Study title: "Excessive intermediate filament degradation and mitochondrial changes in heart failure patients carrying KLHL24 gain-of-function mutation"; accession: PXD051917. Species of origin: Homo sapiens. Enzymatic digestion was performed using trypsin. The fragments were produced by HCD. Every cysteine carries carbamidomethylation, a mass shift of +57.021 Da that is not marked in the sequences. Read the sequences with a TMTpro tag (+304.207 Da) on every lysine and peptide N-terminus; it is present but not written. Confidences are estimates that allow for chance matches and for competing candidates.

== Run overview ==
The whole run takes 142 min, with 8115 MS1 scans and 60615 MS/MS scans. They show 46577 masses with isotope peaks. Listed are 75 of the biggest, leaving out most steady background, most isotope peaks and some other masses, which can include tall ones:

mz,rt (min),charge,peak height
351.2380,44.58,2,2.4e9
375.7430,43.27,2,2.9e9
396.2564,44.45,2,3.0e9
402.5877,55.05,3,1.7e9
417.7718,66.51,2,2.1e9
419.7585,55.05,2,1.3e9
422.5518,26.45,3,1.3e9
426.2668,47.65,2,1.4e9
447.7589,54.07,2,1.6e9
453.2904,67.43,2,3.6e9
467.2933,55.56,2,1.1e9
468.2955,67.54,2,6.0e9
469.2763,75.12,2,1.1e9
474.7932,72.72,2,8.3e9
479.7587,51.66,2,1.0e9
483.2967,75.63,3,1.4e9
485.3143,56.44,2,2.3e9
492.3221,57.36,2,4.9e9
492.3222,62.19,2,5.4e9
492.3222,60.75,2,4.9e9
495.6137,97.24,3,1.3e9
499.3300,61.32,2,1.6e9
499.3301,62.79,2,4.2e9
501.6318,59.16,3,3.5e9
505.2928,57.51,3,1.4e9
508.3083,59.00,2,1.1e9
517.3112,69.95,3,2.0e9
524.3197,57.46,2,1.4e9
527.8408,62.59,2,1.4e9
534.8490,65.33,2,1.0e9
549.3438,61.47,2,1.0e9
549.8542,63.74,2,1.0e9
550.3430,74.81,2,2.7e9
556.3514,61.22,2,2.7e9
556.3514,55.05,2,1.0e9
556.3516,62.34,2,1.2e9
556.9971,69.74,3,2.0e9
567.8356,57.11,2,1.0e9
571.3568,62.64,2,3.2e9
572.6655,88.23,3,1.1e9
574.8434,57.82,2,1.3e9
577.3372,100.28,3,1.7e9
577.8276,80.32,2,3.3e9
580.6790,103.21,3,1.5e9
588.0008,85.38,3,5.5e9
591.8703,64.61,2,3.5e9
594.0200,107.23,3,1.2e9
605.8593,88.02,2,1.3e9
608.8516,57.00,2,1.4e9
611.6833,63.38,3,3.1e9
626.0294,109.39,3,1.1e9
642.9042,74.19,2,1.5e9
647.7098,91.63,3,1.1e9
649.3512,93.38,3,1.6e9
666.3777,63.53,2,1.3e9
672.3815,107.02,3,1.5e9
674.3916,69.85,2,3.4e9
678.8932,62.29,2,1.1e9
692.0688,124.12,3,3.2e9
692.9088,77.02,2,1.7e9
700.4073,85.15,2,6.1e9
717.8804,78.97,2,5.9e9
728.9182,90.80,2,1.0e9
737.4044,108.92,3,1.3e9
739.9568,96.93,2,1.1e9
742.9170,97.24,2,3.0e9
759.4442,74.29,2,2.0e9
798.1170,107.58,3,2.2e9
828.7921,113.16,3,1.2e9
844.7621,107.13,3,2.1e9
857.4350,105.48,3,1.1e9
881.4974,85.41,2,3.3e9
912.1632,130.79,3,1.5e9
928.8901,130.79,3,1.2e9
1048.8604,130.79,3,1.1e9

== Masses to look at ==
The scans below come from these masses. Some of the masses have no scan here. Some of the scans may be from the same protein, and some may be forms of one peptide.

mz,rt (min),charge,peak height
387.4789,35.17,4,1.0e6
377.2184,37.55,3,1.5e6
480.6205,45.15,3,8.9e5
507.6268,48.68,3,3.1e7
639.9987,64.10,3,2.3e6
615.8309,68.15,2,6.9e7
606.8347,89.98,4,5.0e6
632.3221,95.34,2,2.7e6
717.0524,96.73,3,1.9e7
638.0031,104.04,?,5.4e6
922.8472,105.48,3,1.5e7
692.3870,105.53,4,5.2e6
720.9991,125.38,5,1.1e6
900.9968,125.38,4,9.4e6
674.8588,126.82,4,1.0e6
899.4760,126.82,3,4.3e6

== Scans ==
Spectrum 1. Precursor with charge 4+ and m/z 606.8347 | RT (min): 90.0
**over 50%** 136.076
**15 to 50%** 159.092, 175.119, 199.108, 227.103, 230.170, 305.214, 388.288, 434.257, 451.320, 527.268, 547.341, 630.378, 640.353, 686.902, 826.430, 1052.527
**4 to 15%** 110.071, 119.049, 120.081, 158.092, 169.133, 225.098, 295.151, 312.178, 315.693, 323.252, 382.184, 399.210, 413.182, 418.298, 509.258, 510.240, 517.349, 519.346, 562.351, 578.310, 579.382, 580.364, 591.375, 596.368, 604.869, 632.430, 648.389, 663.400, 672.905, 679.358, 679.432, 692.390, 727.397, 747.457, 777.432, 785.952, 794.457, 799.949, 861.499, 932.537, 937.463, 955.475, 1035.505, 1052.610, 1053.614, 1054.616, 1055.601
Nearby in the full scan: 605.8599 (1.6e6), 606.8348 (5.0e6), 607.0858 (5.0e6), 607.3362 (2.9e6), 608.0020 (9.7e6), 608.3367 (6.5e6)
Best candidate: EITEKYPEWLQSHR, 99%
Protein: Peroxisomal biogenesis factor 19 (PEX19, P40855)
Fragment matches: {"175.119": "y1+", "312.178": "y2+", "399.210": "y3+", "527.268": "y4+", "640.353": "y5+", "826.430": "y6+", "955.475": "y7+", "1052.527": "y8+", "434.257": "b1+", "547.341": "b2+", "648.389": "b3+", "777.432": "b4+", "686.902": "b6++", "799.949": "b8++", "158.092": "y1-NH3+", "295.151": "y2-NH3+", "382.184": "y3-NH3+", "509.258": "y4-H2O+", "510.240": "y4-NH3+", "937.463": "y7-H2O+", "1035.505": "y8-NH3+", "630.378": "b3-H2O+", "596.368": "b5-H2O++", "519.346": "a2+", "199.108": "internal-PE-CO", "225.098": "internal-SH", "227.103": "internal-PE", "413.182": "internal-PEW", "562.351": "internal-EK", "663.400": "internal-TEK", "110.071": "immonium H", "136.076": "immonium Y", "159.092": "immonium W", "305.214": "whole tag"}

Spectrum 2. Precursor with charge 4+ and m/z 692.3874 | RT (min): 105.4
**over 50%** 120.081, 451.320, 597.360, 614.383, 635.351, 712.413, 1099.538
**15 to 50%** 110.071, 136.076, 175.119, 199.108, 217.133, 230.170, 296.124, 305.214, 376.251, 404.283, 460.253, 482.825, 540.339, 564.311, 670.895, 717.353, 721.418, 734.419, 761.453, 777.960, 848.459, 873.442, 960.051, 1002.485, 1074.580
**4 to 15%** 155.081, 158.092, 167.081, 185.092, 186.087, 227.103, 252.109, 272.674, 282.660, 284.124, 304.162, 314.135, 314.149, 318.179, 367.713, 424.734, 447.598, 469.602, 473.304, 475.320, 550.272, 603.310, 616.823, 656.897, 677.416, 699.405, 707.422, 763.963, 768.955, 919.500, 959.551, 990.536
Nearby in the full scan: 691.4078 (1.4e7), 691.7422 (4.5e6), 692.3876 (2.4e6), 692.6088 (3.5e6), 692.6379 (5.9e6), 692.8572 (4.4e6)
Best candidate: AVGKDNFTLIPEGVNGIEER, 99%
Protein: Dihydropyrimidinase-related protein 1 (CRMP1, Q14194)
Fragment matches: {"175.119": "y1+", "304.162": "y2+", "603.310": "y5+", "717.353": "y6+", "873.442": "y8+", "1002.485": "y9+", "1099.538": "y10+", "550.272": "y10++", "376.251": "b1+", "475.320": "b2+", "482.825": "b4++", "540.339": "b5++", "597.360": "b6++", "670.895": "b7++", "721.418": "b8++", "777.960": "b9++", "158.092": "y1-NH3+", "712.413": "b8-H2O++", "768.955": "b9-H2O++", "199.108": "internal-PE-CO", "227.103": "internal-PE", "284.124": "internal-PEG", "120.081": "immonium F", "305.214": "whole tag"}
Likely also present: VCAVNAAGQGPFSEPSEFYK, 4+, precursor 692.36. Ions: y1+ 451.320, b2+ 564.311, y2+ 614.383, b3+ 635.351, b4+ 734.419, y3+ 761.453, b5+ 848.459, b6+ 919.500, b7+ 990.536, y6+ 1074.580

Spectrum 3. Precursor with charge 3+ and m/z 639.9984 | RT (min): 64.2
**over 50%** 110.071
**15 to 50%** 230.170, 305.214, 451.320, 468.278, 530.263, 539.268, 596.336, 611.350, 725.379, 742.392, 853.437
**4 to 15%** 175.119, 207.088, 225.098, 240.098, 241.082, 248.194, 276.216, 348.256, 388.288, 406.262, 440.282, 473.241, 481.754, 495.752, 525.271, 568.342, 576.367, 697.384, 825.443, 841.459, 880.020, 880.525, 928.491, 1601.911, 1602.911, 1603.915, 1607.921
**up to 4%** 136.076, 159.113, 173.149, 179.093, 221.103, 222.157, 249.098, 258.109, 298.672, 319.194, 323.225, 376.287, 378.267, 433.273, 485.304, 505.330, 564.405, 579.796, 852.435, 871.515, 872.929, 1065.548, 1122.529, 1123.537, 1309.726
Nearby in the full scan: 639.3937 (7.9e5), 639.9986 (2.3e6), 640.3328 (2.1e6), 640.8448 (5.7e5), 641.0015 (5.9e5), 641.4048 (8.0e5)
Best candidate: YQEQHSVMCK, 99%
Protein: Peroxisomal biogenesis factor 19 (PEX19, P40855)
Fragment matches: {"451.320": "y1+", "611.350": "y2+", "742.392": "y3+", "841.459": "y4+", "928.491": "y5+", "1065.548": "y6+", "468.278": "b1+", "596.336": "b2+", "725.379": "b3+", "853.437": "b4+", "495.752": "b5++", "539.268": "b6++", "530.263": "b6-H2O++", "579.796": "b7-H2O++", "440.282": "a1+", "568.342": "a2+", "697.384": "a3+", "825.443": "a4+", "207.088": "internal-HS-H2O", "225.098": "internal-HS", "240.098": "internal-QE-H2O", "258.109": "internal-QE", "110.071": "immonium H", "136.076": "immonium Y", "305.214": "whole tag"}

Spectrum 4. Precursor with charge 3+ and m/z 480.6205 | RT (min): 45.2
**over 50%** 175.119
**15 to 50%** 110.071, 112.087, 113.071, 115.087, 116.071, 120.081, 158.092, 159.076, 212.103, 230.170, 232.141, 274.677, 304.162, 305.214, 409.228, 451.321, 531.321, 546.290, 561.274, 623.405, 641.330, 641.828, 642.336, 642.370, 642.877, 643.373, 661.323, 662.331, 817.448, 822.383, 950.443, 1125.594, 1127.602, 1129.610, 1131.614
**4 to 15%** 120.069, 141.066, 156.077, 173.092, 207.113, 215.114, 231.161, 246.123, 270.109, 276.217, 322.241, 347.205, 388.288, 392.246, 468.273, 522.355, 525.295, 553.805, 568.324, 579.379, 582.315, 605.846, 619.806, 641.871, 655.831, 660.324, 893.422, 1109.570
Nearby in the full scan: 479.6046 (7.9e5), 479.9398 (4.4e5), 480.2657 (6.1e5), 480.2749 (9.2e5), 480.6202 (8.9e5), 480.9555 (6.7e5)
Best candidate: RSPGDTAK, 90%
Protein: Peroxisomal biogenesis factor 19 (PEX19, P40855)
Fragment matches: {"451.321": "y1+", "522.355": "y2+", "623.405": "y3+", "231.161": "b1++", "274.677": "b2++", "817.448": "b5+", "409.228": "b5++", "531.321": "b2-NH3+", "112.087": "immonium R-NH3", "305.214": "whole tag"}

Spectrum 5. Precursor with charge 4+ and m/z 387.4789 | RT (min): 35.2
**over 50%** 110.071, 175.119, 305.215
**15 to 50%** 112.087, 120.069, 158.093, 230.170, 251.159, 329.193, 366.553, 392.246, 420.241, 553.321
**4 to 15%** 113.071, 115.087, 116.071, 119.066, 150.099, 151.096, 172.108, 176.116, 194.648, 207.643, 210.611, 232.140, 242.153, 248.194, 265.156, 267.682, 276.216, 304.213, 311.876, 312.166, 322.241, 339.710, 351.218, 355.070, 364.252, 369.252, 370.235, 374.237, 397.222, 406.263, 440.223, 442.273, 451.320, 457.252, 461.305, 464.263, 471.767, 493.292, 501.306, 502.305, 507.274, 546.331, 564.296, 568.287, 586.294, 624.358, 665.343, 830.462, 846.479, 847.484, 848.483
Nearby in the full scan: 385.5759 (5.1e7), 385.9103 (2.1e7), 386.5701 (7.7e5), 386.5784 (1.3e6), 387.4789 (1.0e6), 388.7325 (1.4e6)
Best candidate: SHKEQPGR, 99%
Protein: Constitutive coactivator of peroxisome proliferator-activated receptor gamma (FAM120B, Q96EK7)
Fragment matches: {"175.119": "y1+", "232.140": "y2+", "329.193": "y3+", "457.252": "y4+", "586.294": "y5+", "392.246": "b1+", "265.156": "b2++", "158.093": "y1-NH3+", "312.166": "y3-NH3+", "440.223": "y4-NH3+", "568.287": "y5-H2O+", "364.252": "a1+", "501.306": "a2+", "110.071": "immonium H", "112.087": "immonium R-NH3", "305.215": "whole tag"}

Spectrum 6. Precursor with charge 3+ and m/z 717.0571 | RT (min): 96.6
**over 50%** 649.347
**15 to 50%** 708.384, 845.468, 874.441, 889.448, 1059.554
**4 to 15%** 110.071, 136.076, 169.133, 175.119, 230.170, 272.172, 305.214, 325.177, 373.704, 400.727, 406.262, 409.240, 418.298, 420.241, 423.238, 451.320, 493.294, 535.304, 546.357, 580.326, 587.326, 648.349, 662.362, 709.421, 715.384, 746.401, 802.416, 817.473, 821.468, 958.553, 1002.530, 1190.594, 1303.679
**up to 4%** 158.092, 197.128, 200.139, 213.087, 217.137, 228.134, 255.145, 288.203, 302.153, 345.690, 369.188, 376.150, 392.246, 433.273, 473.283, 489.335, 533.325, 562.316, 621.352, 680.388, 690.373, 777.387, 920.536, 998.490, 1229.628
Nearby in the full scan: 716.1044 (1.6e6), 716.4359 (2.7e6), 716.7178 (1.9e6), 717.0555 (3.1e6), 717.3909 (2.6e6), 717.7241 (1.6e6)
Best candidate: STSQLVNLQPDYINPR, 99%
Protein: Constitutive coactivator of peroxisome proliferator-activated receptor gamma (FAM120B, Q96EK7)
Fragment matches: {"175.119": "y1+", "272.172": "y2+", "662.362": "y5+", "777.387": "y6+", "874.441": "y7+", "1229.628": "y10+", "392.246": "b1+", "493.294": "b2+", "580.326": "b3+", "708.384": "b4+", "821.468": "b5+", "920.536": "b6+", "158.092": "y1-NH3+", "255.145": "y2-NH3+", "369.188": "y3-NH3+", "562.316": "b3-H2O+", "690.373": "b4-H2O+", "680.388": "a4+", "376.150": "internal-PDY", "136.076": "immonium Y", "305.214": "whole tag"}
Likely also present: TENPVIMGLSSQNGQLR, 3+, precursor 716.72. Ions: y2+ 288.203, y4+ 473.283, b2+ 535.304, y5+ 587.326, b3+ 649.347, y6+ 715.384, b4+ 746.401, y7+ 802.416, b5+ 845.468, y8+ 889.448, b6+ 958.553, y9+ 1002.530, y10+ 1059.554, y11+ 1190.594, y12+ 1303.679

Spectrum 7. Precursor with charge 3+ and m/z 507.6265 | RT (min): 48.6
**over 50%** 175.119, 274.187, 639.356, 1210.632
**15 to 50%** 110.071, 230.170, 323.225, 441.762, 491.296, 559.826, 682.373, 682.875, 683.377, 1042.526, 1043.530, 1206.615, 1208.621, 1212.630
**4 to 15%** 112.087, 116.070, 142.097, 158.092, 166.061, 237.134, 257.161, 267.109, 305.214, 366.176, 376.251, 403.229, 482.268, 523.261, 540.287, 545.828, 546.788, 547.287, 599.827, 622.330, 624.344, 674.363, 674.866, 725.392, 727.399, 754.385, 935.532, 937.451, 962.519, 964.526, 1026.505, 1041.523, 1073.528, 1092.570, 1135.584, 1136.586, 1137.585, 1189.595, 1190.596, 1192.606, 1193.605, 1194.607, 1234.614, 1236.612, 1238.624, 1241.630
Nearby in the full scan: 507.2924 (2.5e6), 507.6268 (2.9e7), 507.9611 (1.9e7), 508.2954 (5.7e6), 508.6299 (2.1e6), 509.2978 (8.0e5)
Best candidate: no reliable match

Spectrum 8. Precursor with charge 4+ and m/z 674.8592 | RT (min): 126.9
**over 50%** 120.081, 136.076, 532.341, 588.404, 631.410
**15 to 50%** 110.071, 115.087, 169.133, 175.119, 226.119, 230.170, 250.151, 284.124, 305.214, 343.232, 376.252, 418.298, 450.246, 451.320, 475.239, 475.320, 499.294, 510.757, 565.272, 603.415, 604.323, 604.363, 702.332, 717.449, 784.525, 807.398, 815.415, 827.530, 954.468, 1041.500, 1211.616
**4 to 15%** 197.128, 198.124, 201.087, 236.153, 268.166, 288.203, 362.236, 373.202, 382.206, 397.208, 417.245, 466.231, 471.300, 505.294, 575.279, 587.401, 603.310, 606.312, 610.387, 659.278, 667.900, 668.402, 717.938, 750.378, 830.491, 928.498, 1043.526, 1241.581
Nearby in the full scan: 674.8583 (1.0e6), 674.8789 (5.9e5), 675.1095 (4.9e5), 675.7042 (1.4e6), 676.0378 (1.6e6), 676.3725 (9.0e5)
Best candidate: INVPVPQFGGGDPADIIHDFQR, 99%
Protein: Integral membrane protein 2C (ITM2C, Q9NQX7)
Fragment matches: {"175.119": "y1+", "450.246": "y3+", "565.272": "y4+", "702.332": "y5+", "815.415": "y6+", "928.498": "y7+", "1043.526": "y8+", "1211.616": "y10+", "606.312": "y10++", "418.298": "b1+", "532.341": "b2+", "631.410": "b3+", "827.530": "b5+", "603.415": "a3+", "284.124": "internal-DPA", "397.208": "internal-PADI", "110.071": "immonium H", "120.081": "immonium F", "305.214": "whole tag"}

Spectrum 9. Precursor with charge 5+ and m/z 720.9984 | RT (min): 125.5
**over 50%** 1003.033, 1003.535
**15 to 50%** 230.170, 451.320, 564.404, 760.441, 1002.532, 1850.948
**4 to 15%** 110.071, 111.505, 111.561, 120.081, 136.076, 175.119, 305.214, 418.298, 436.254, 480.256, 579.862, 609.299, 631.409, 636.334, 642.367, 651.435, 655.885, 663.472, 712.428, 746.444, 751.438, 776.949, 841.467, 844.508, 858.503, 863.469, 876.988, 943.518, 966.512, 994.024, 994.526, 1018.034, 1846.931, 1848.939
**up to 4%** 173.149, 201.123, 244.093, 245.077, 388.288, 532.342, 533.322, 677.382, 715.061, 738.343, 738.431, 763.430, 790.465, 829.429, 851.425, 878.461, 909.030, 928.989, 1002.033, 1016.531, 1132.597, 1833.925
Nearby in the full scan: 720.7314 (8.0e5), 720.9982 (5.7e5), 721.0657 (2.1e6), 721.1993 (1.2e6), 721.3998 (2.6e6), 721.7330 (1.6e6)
Best candidate: IDGSLVIRPYTPVTSDEDQGYVDLVIK, 90%
Protein: NADH-cytochrome b5 reductase 1 (CYB5R1, Q9UHQ9)
Fragment matches: {"451.320": "y1+", "564.404": "y2+", "663.472": "y3+", "418.298": "b1+", "533.322": "b2+", "677.382": "b4+", "790.465": "b5+", "579.862": "b8++", "760.441": "b11++", "858.503": "b13++", "909.030": "b14++", "751.438": "b11-H2O++", "136.076": "immonium Y", "305.214": "whole tag"}
Likely also present: MAELEKLEEAFSR, 3+, precursor 721.07. Ions: y1+ 175.119, y4+ 480.256, y5+ 609.299, b3+ 636.334, y6+ 738.343, y7+ 851.425, b5+ 878.461

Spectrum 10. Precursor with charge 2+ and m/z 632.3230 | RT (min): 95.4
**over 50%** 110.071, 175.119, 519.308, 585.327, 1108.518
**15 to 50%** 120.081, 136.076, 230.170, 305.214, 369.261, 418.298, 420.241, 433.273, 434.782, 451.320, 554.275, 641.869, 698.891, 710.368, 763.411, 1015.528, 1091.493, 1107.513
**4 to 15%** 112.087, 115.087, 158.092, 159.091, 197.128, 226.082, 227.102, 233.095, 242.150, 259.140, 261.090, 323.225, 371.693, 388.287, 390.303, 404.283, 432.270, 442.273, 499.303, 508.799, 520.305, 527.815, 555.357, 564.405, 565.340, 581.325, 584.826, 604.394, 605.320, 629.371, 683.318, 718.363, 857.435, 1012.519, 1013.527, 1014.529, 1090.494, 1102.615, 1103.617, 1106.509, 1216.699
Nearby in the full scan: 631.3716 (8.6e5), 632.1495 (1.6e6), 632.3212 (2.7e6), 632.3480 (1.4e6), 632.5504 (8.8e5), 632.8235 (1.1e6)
Best candidate: FEEFMTR, 98%
Protein: Neurofibromin (NF1, P21359)
Fragment matches: {"175.119": "y1+", "554.275": "y4+", "683.318": "y5+", "581.325": "b2+", "710.368": "b3+", "857.435": "b4+", "158.092": "y1-NH3+", "259.140": "y2-NH3+", "112.087": "immonium R-NH3", "120.081": "immonium F", "305.214": "whole tag"}

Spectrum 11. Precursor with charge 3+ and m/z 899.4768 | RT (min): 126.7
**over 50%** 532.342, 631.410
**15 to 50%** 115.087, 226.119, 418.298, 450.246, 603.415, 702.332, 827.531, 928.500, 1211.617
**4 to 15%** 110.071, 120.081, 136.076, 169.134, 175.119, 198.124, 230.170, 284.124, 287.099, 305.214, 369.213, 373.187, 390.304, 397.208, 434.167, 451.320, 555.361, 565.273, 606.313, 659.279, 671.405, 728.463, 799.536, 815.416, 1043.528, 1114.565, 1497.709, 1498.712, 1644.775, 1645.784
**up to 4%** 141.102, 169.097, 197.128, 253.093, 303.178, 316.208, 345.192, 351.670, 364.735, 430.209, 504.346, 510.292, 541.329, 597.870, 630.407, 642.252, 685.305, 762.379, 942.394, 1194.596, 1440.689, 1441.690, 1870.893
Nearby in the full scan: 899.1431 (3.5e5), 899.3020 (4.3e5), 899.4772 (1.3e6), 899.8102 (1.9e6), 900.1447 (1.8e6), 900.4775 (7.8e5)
Same neutral mass as scan 8, at another charge and at about the same time. The peaks in common include scan 8's y3+, y4+, y5+, y6+, y7+, y8+, y10+ and y10++.
Best candidate: INVPVPQFGGGDPADIIHDFQR, 99%
Protein: Integral membrane protein 2C (ITM2C, Q9NQX7)
Fragment matches: {"175.119": "y1+", "303.178": "y2+", "450.246": "y3+", "565.273": "y4+", "702.332": "y5+", "351.670": "y5++", "815.416": "y6+", "928.500": "y7+", "1043.528": "y8+", "1114.565": "y9+", "1211.617": "y10+", "606.313": "y10++", "1440.689": "y13+", "1497.709": "y14+", "1644.775": "y15+", "418.298": "b1+", "532.342": "b2+", "631.410": "b3+", "728.463": "b4+", "827.531": "b5+", "685.305": "y5-NH3+", "1194.596": "y10-NH3+", "390.304": "a1+", "504.346": "a2+", "603.415": "a3+", "799.536": "a5+", "141.102": "internal-PA-CO", "169.097": "internal-PA", "169.134": "internal-VP-CO", "197.128": "internal-VP", "198.124": "internal-PQ-CO", "226.119": "internal-PQ", "253.093": "internal-HD", "284.124": "internal-DPA", "287.099": "internal-GGGD", "373.187": "internal-PQF", "397.208": "internal-PADI", "430.209": "internal-PQFG", "510.292": "internal-PADII", "110.071": "immonium H", "120.081": "immonium F", "305.214": "whole tag", "1441.690": "y13+ isotope", "1498.712": "y14+ isotope", "1645.784": "y15+ isotope"}

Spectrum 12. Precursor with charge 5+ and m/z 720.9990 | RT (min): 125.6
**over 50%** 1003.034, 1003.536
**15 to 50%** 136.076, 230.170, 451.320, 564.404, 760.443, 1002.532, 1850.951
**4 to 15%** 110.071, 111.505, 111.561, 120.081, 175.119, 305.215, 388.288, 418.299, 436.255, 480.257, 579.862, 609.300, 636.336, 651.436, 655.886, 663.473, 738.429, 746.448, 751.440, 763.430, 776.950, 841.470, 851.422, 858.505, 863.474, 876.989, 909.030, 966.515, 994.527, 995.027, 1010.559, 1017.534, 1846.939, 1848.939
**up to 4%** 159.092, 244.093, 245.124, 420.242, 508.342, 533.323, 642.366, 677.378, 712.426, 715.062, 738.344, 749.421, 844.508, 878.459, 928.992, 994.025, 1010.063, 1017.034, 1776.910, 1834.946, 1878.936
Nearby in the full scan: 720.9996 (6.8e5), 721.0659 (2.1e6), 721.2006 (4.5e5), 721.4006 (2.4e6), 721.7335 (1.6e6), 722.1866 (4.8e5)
Same precursor as scan 9 and at about the same time. The peaks in common include that scan's b4+, b8++, b11++, b13++, b14++, y1+, y2+ and y3+.
Best candidate: IDGSLVIRPYTPVTSDEDQGYVDLVIK, 90%
Protein: NADH-cytochrome b5 reductase 1 (CYB5R1, Q9UHQ9)
Fragment matches: {"451.320": "y1+", "564.404": "y2+", "663.473": "y3+", "418.299": "b1+", "533.323": "b2+", "677.378": "b4+", "579.862": "b8++", "760.443": "b11++", "858.505": "b13++", "909.030": "b14++", "1010.063": "b16++", "751.440": "b11-H2O++", "136.076": "immonium Y", "305.215": "whole tag", "1010.559": "b16++ isotope"}
Likely also present: MAELEKLEEAFSR, 3+, precursor 721.07. Ions: y1+ 175.119, y4+ 480.257, y5+ 609.300, b3+ 636.336, y6+ 738.344, b4+ 749.421, y7+ 851.422, b5+ 878.459

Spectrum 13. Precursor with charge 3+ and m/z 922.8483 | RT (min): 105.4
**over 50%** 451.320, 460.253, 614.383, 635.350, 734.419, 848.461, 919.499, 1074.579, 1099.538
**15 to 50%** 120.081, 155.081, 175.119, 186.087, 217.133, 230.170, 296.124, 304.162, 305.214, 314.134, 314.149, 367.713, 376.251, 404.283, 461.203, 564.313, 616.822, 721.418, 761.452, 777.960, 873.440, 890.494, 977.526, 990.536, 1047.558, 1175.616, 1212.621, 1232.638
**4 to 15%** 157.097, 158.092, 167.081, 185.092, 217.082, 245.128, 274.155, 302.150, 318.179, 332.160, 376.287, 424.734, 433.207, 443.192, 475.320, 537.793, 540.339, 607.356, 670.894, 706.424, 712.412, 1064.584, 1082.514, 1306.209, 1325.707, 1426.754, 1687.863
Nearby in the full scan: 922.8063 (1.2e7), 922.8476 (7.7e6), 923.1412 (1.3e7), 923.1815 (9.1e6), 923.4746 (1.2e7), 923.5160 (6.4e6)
Same neutral mass as scan 2, in a different charge state and at about the same time. The peaks in common include that scan's b5++, b7++, b8++, b9++, y1+, y2+, y8+ and y10+.
Best candidate: AVGKDNFTLIPEGVNGIEER, 99%
Protein: Dihydropyrimidinase-related protein 1 (CRMP1, Q14194)
Fragment matches: {"175.119": "y1+", "304.162": "y2+", "433.207": "y3+", "873.440": "y8+", "1099.538": "y10+", "1212.621": "y11+", "1325.707": "y12+", "1426.754": "y13+", "1687.863": "y15+", "376.251": "b1+", "475.320": "b2+", "540.339": "b5++", "670.894": "b7++", "721.418": "b8++", "777.960": "b9++", "158.092": "y1-NH3+", "1082.514": "y10-NH3+", "712.412": "b8-H2O++", "120.081": "immonium F", "305.214": "whole tag"}
Likely also present: VCAVNAAGQGPFSEPSEFYK, 3+, precursor 922.81. Ions: y1+ 451.320, b2+ 564.313, y2+ 614.383, b3+ 635.350, b4+ 734.419, y3+ 761.452, b5+ 848.461, y4+ 890.494, b6+ 919.499, y5+ 977.526, b7+ 990.536, b8+ 1047.558, y6+ 1074.579, b9+ 1175.616, b10+ 1232.638

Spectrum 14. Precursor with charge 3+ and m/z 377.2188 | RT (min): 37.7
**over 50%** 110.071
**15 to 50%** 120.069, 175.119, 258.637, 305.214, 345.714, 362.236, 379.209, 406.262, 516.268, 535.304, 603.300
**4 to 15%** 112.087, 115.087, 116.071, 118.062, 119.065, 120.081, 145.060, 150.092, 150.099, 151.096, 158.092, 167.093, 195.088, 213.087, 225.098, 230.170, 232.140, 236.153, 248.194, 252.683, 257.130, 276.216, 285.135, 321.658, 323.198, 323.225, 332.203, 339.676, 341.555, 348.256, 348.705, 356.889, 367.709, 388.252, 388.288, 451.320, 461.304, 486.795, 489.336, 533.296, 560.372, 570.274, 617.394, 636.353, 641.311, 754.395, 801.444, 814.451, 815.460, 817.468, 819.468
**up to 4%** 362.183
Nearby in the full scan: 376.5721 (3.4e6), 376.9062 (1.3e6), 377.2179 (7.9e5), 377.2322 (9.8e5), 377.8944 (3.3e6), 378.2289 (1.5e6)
Best candidate: ALAGHGGSR, 98%
Protein: Neurofibromin (NF1, P21359)
Fragment matches: {"175.119": "y1+", "257.130": "y5++", "570.274": "y6+", "641.311": "y7+", "754.395": "y8+", "489.336": "b2+", "560.372": "b3+", "617.394": "b4+", "158.092": "y1-NH3+", "348.256": "a1+", "379.209": "internal-LAGH", "110.071": "immonium H", "112.087": "immonium R-NH3", "305.214": "whole tag"}

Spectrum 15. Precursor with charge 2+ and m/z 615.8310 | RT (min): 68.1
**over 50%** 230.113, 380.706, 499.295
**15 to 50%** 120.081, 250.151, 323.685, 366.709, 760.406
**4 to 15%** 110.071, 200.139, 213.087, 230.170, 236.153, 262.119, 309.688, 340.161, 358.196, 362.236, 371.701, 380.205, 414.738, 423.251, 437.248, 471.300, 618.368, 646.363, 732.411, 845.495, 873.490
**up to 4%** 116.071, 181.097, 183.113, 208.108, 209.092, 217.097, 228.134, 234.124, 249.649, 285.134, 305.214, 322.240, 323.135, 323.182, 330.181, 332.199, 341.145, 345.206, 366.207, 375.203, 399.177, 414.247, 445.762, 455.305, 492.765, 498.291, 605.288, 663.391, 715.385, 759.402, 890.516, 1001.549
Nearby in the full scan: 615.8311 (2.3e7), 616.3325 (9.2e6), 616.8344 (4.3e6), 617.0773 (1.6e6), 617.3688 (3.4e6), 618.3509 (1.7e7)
Best candidate: GHFNIQPN, 98%
Protein: NADH-cytochrome b5 reductase 1 (CYB5R1, Q9UHQ9)
Fragment matches: {"230.113": "y2+", "362.236": "b1+", "499.295": "b2+", "646.363": "b3+", "760.406": "b4+", "380.706": "b4++", "873.490": "b5+", "437.248": "b5++", "1001.549": "b6+", "213.087": "y2-NH3+", "340.161": "y3-H2O+", "341.145": "y3-NH3+", "371.701": "b4-H2O++", "492.765": "b6-NH3++", "471.300": "a2+", "618.368": "a3+", "732.411": "a4+", "845.495": "a5+", "200.139": "internal-NI-CO", "228.134": "internal-NI", "234.124": "internal-FN-CO", "262.119": "internal-FN", "285.134": "internal-HF", "375.203": "internal-FNI", "399.177": "internal-HFN", "110.071": "immonium H", "120.081": "immonium F", "305.214": "whole tag"}

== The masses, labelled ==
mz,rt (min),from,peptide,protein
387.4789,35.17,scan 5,SHKEQPGR,FAM120B
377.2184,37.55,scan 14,ALAGHGGSR,NF1
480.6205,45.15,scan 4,RSPGDTAK,PEX19
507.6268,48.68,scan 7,unknown,-
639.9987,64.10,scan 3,YQEQHSVMCK,PEX19
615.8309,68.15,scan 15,GHFNIQPN,CYB5R1
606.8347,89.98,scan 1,EITEKYPEWLQSHR,PEX19
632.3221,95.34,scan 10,FEEFMTR,NF1
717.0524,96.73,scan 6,STSQLVNLQPDYINPR,FAM120B
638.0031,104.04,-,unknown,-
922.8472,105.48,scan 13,AVGKDNFTLIPEGVNGIEER,CRMP1
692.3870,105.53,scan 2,AVGKDNFTLIPEGVNGIEER,CRMP1
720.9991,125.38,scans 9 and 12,IDGSLVIRPYTPVTSDEDQGYVDLVIK,CYB5R1
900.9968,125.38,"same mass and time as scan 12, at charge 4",IDGSLVIRPYTPVTSDEDQGYVDLVIK,CYB5R1
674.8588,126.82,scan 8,INVPVPQFGGGDPADIIHDFQR,ITM2C
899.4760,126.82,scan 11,INVPVPQFGGGDPADIIHDFQR,ITM2C

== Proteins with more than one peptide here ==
- Scans 1, 3 and 4: 3 peptides of Peroxisomal biogenesis factor 19 (PEX19, P40855). These scans cover residues 53-60, 194-207 and 218-227 of its 299 residues.
- Scans 5 and 6: 2 peptides of Constitutive coactivator of peroxisome proliferator-activated receptor gamma (FAM120B, Q96EK7). These scans cover residues 121-128 and 753-768 of its 910 residues.
- Scans 9, 12 and 15: 2 peptides of NADH-cytochrome b5 reductase 1 (CYB5R1, Q9UHQ9). These scans cover residues 89-115 and 159-166 of its 305 residues.
- Scans 10 and 14: 2 peptides of Neurofibromin (NF1, P21359). These scans cover residues 306-314 and 1569-1575 of its 2839 residues.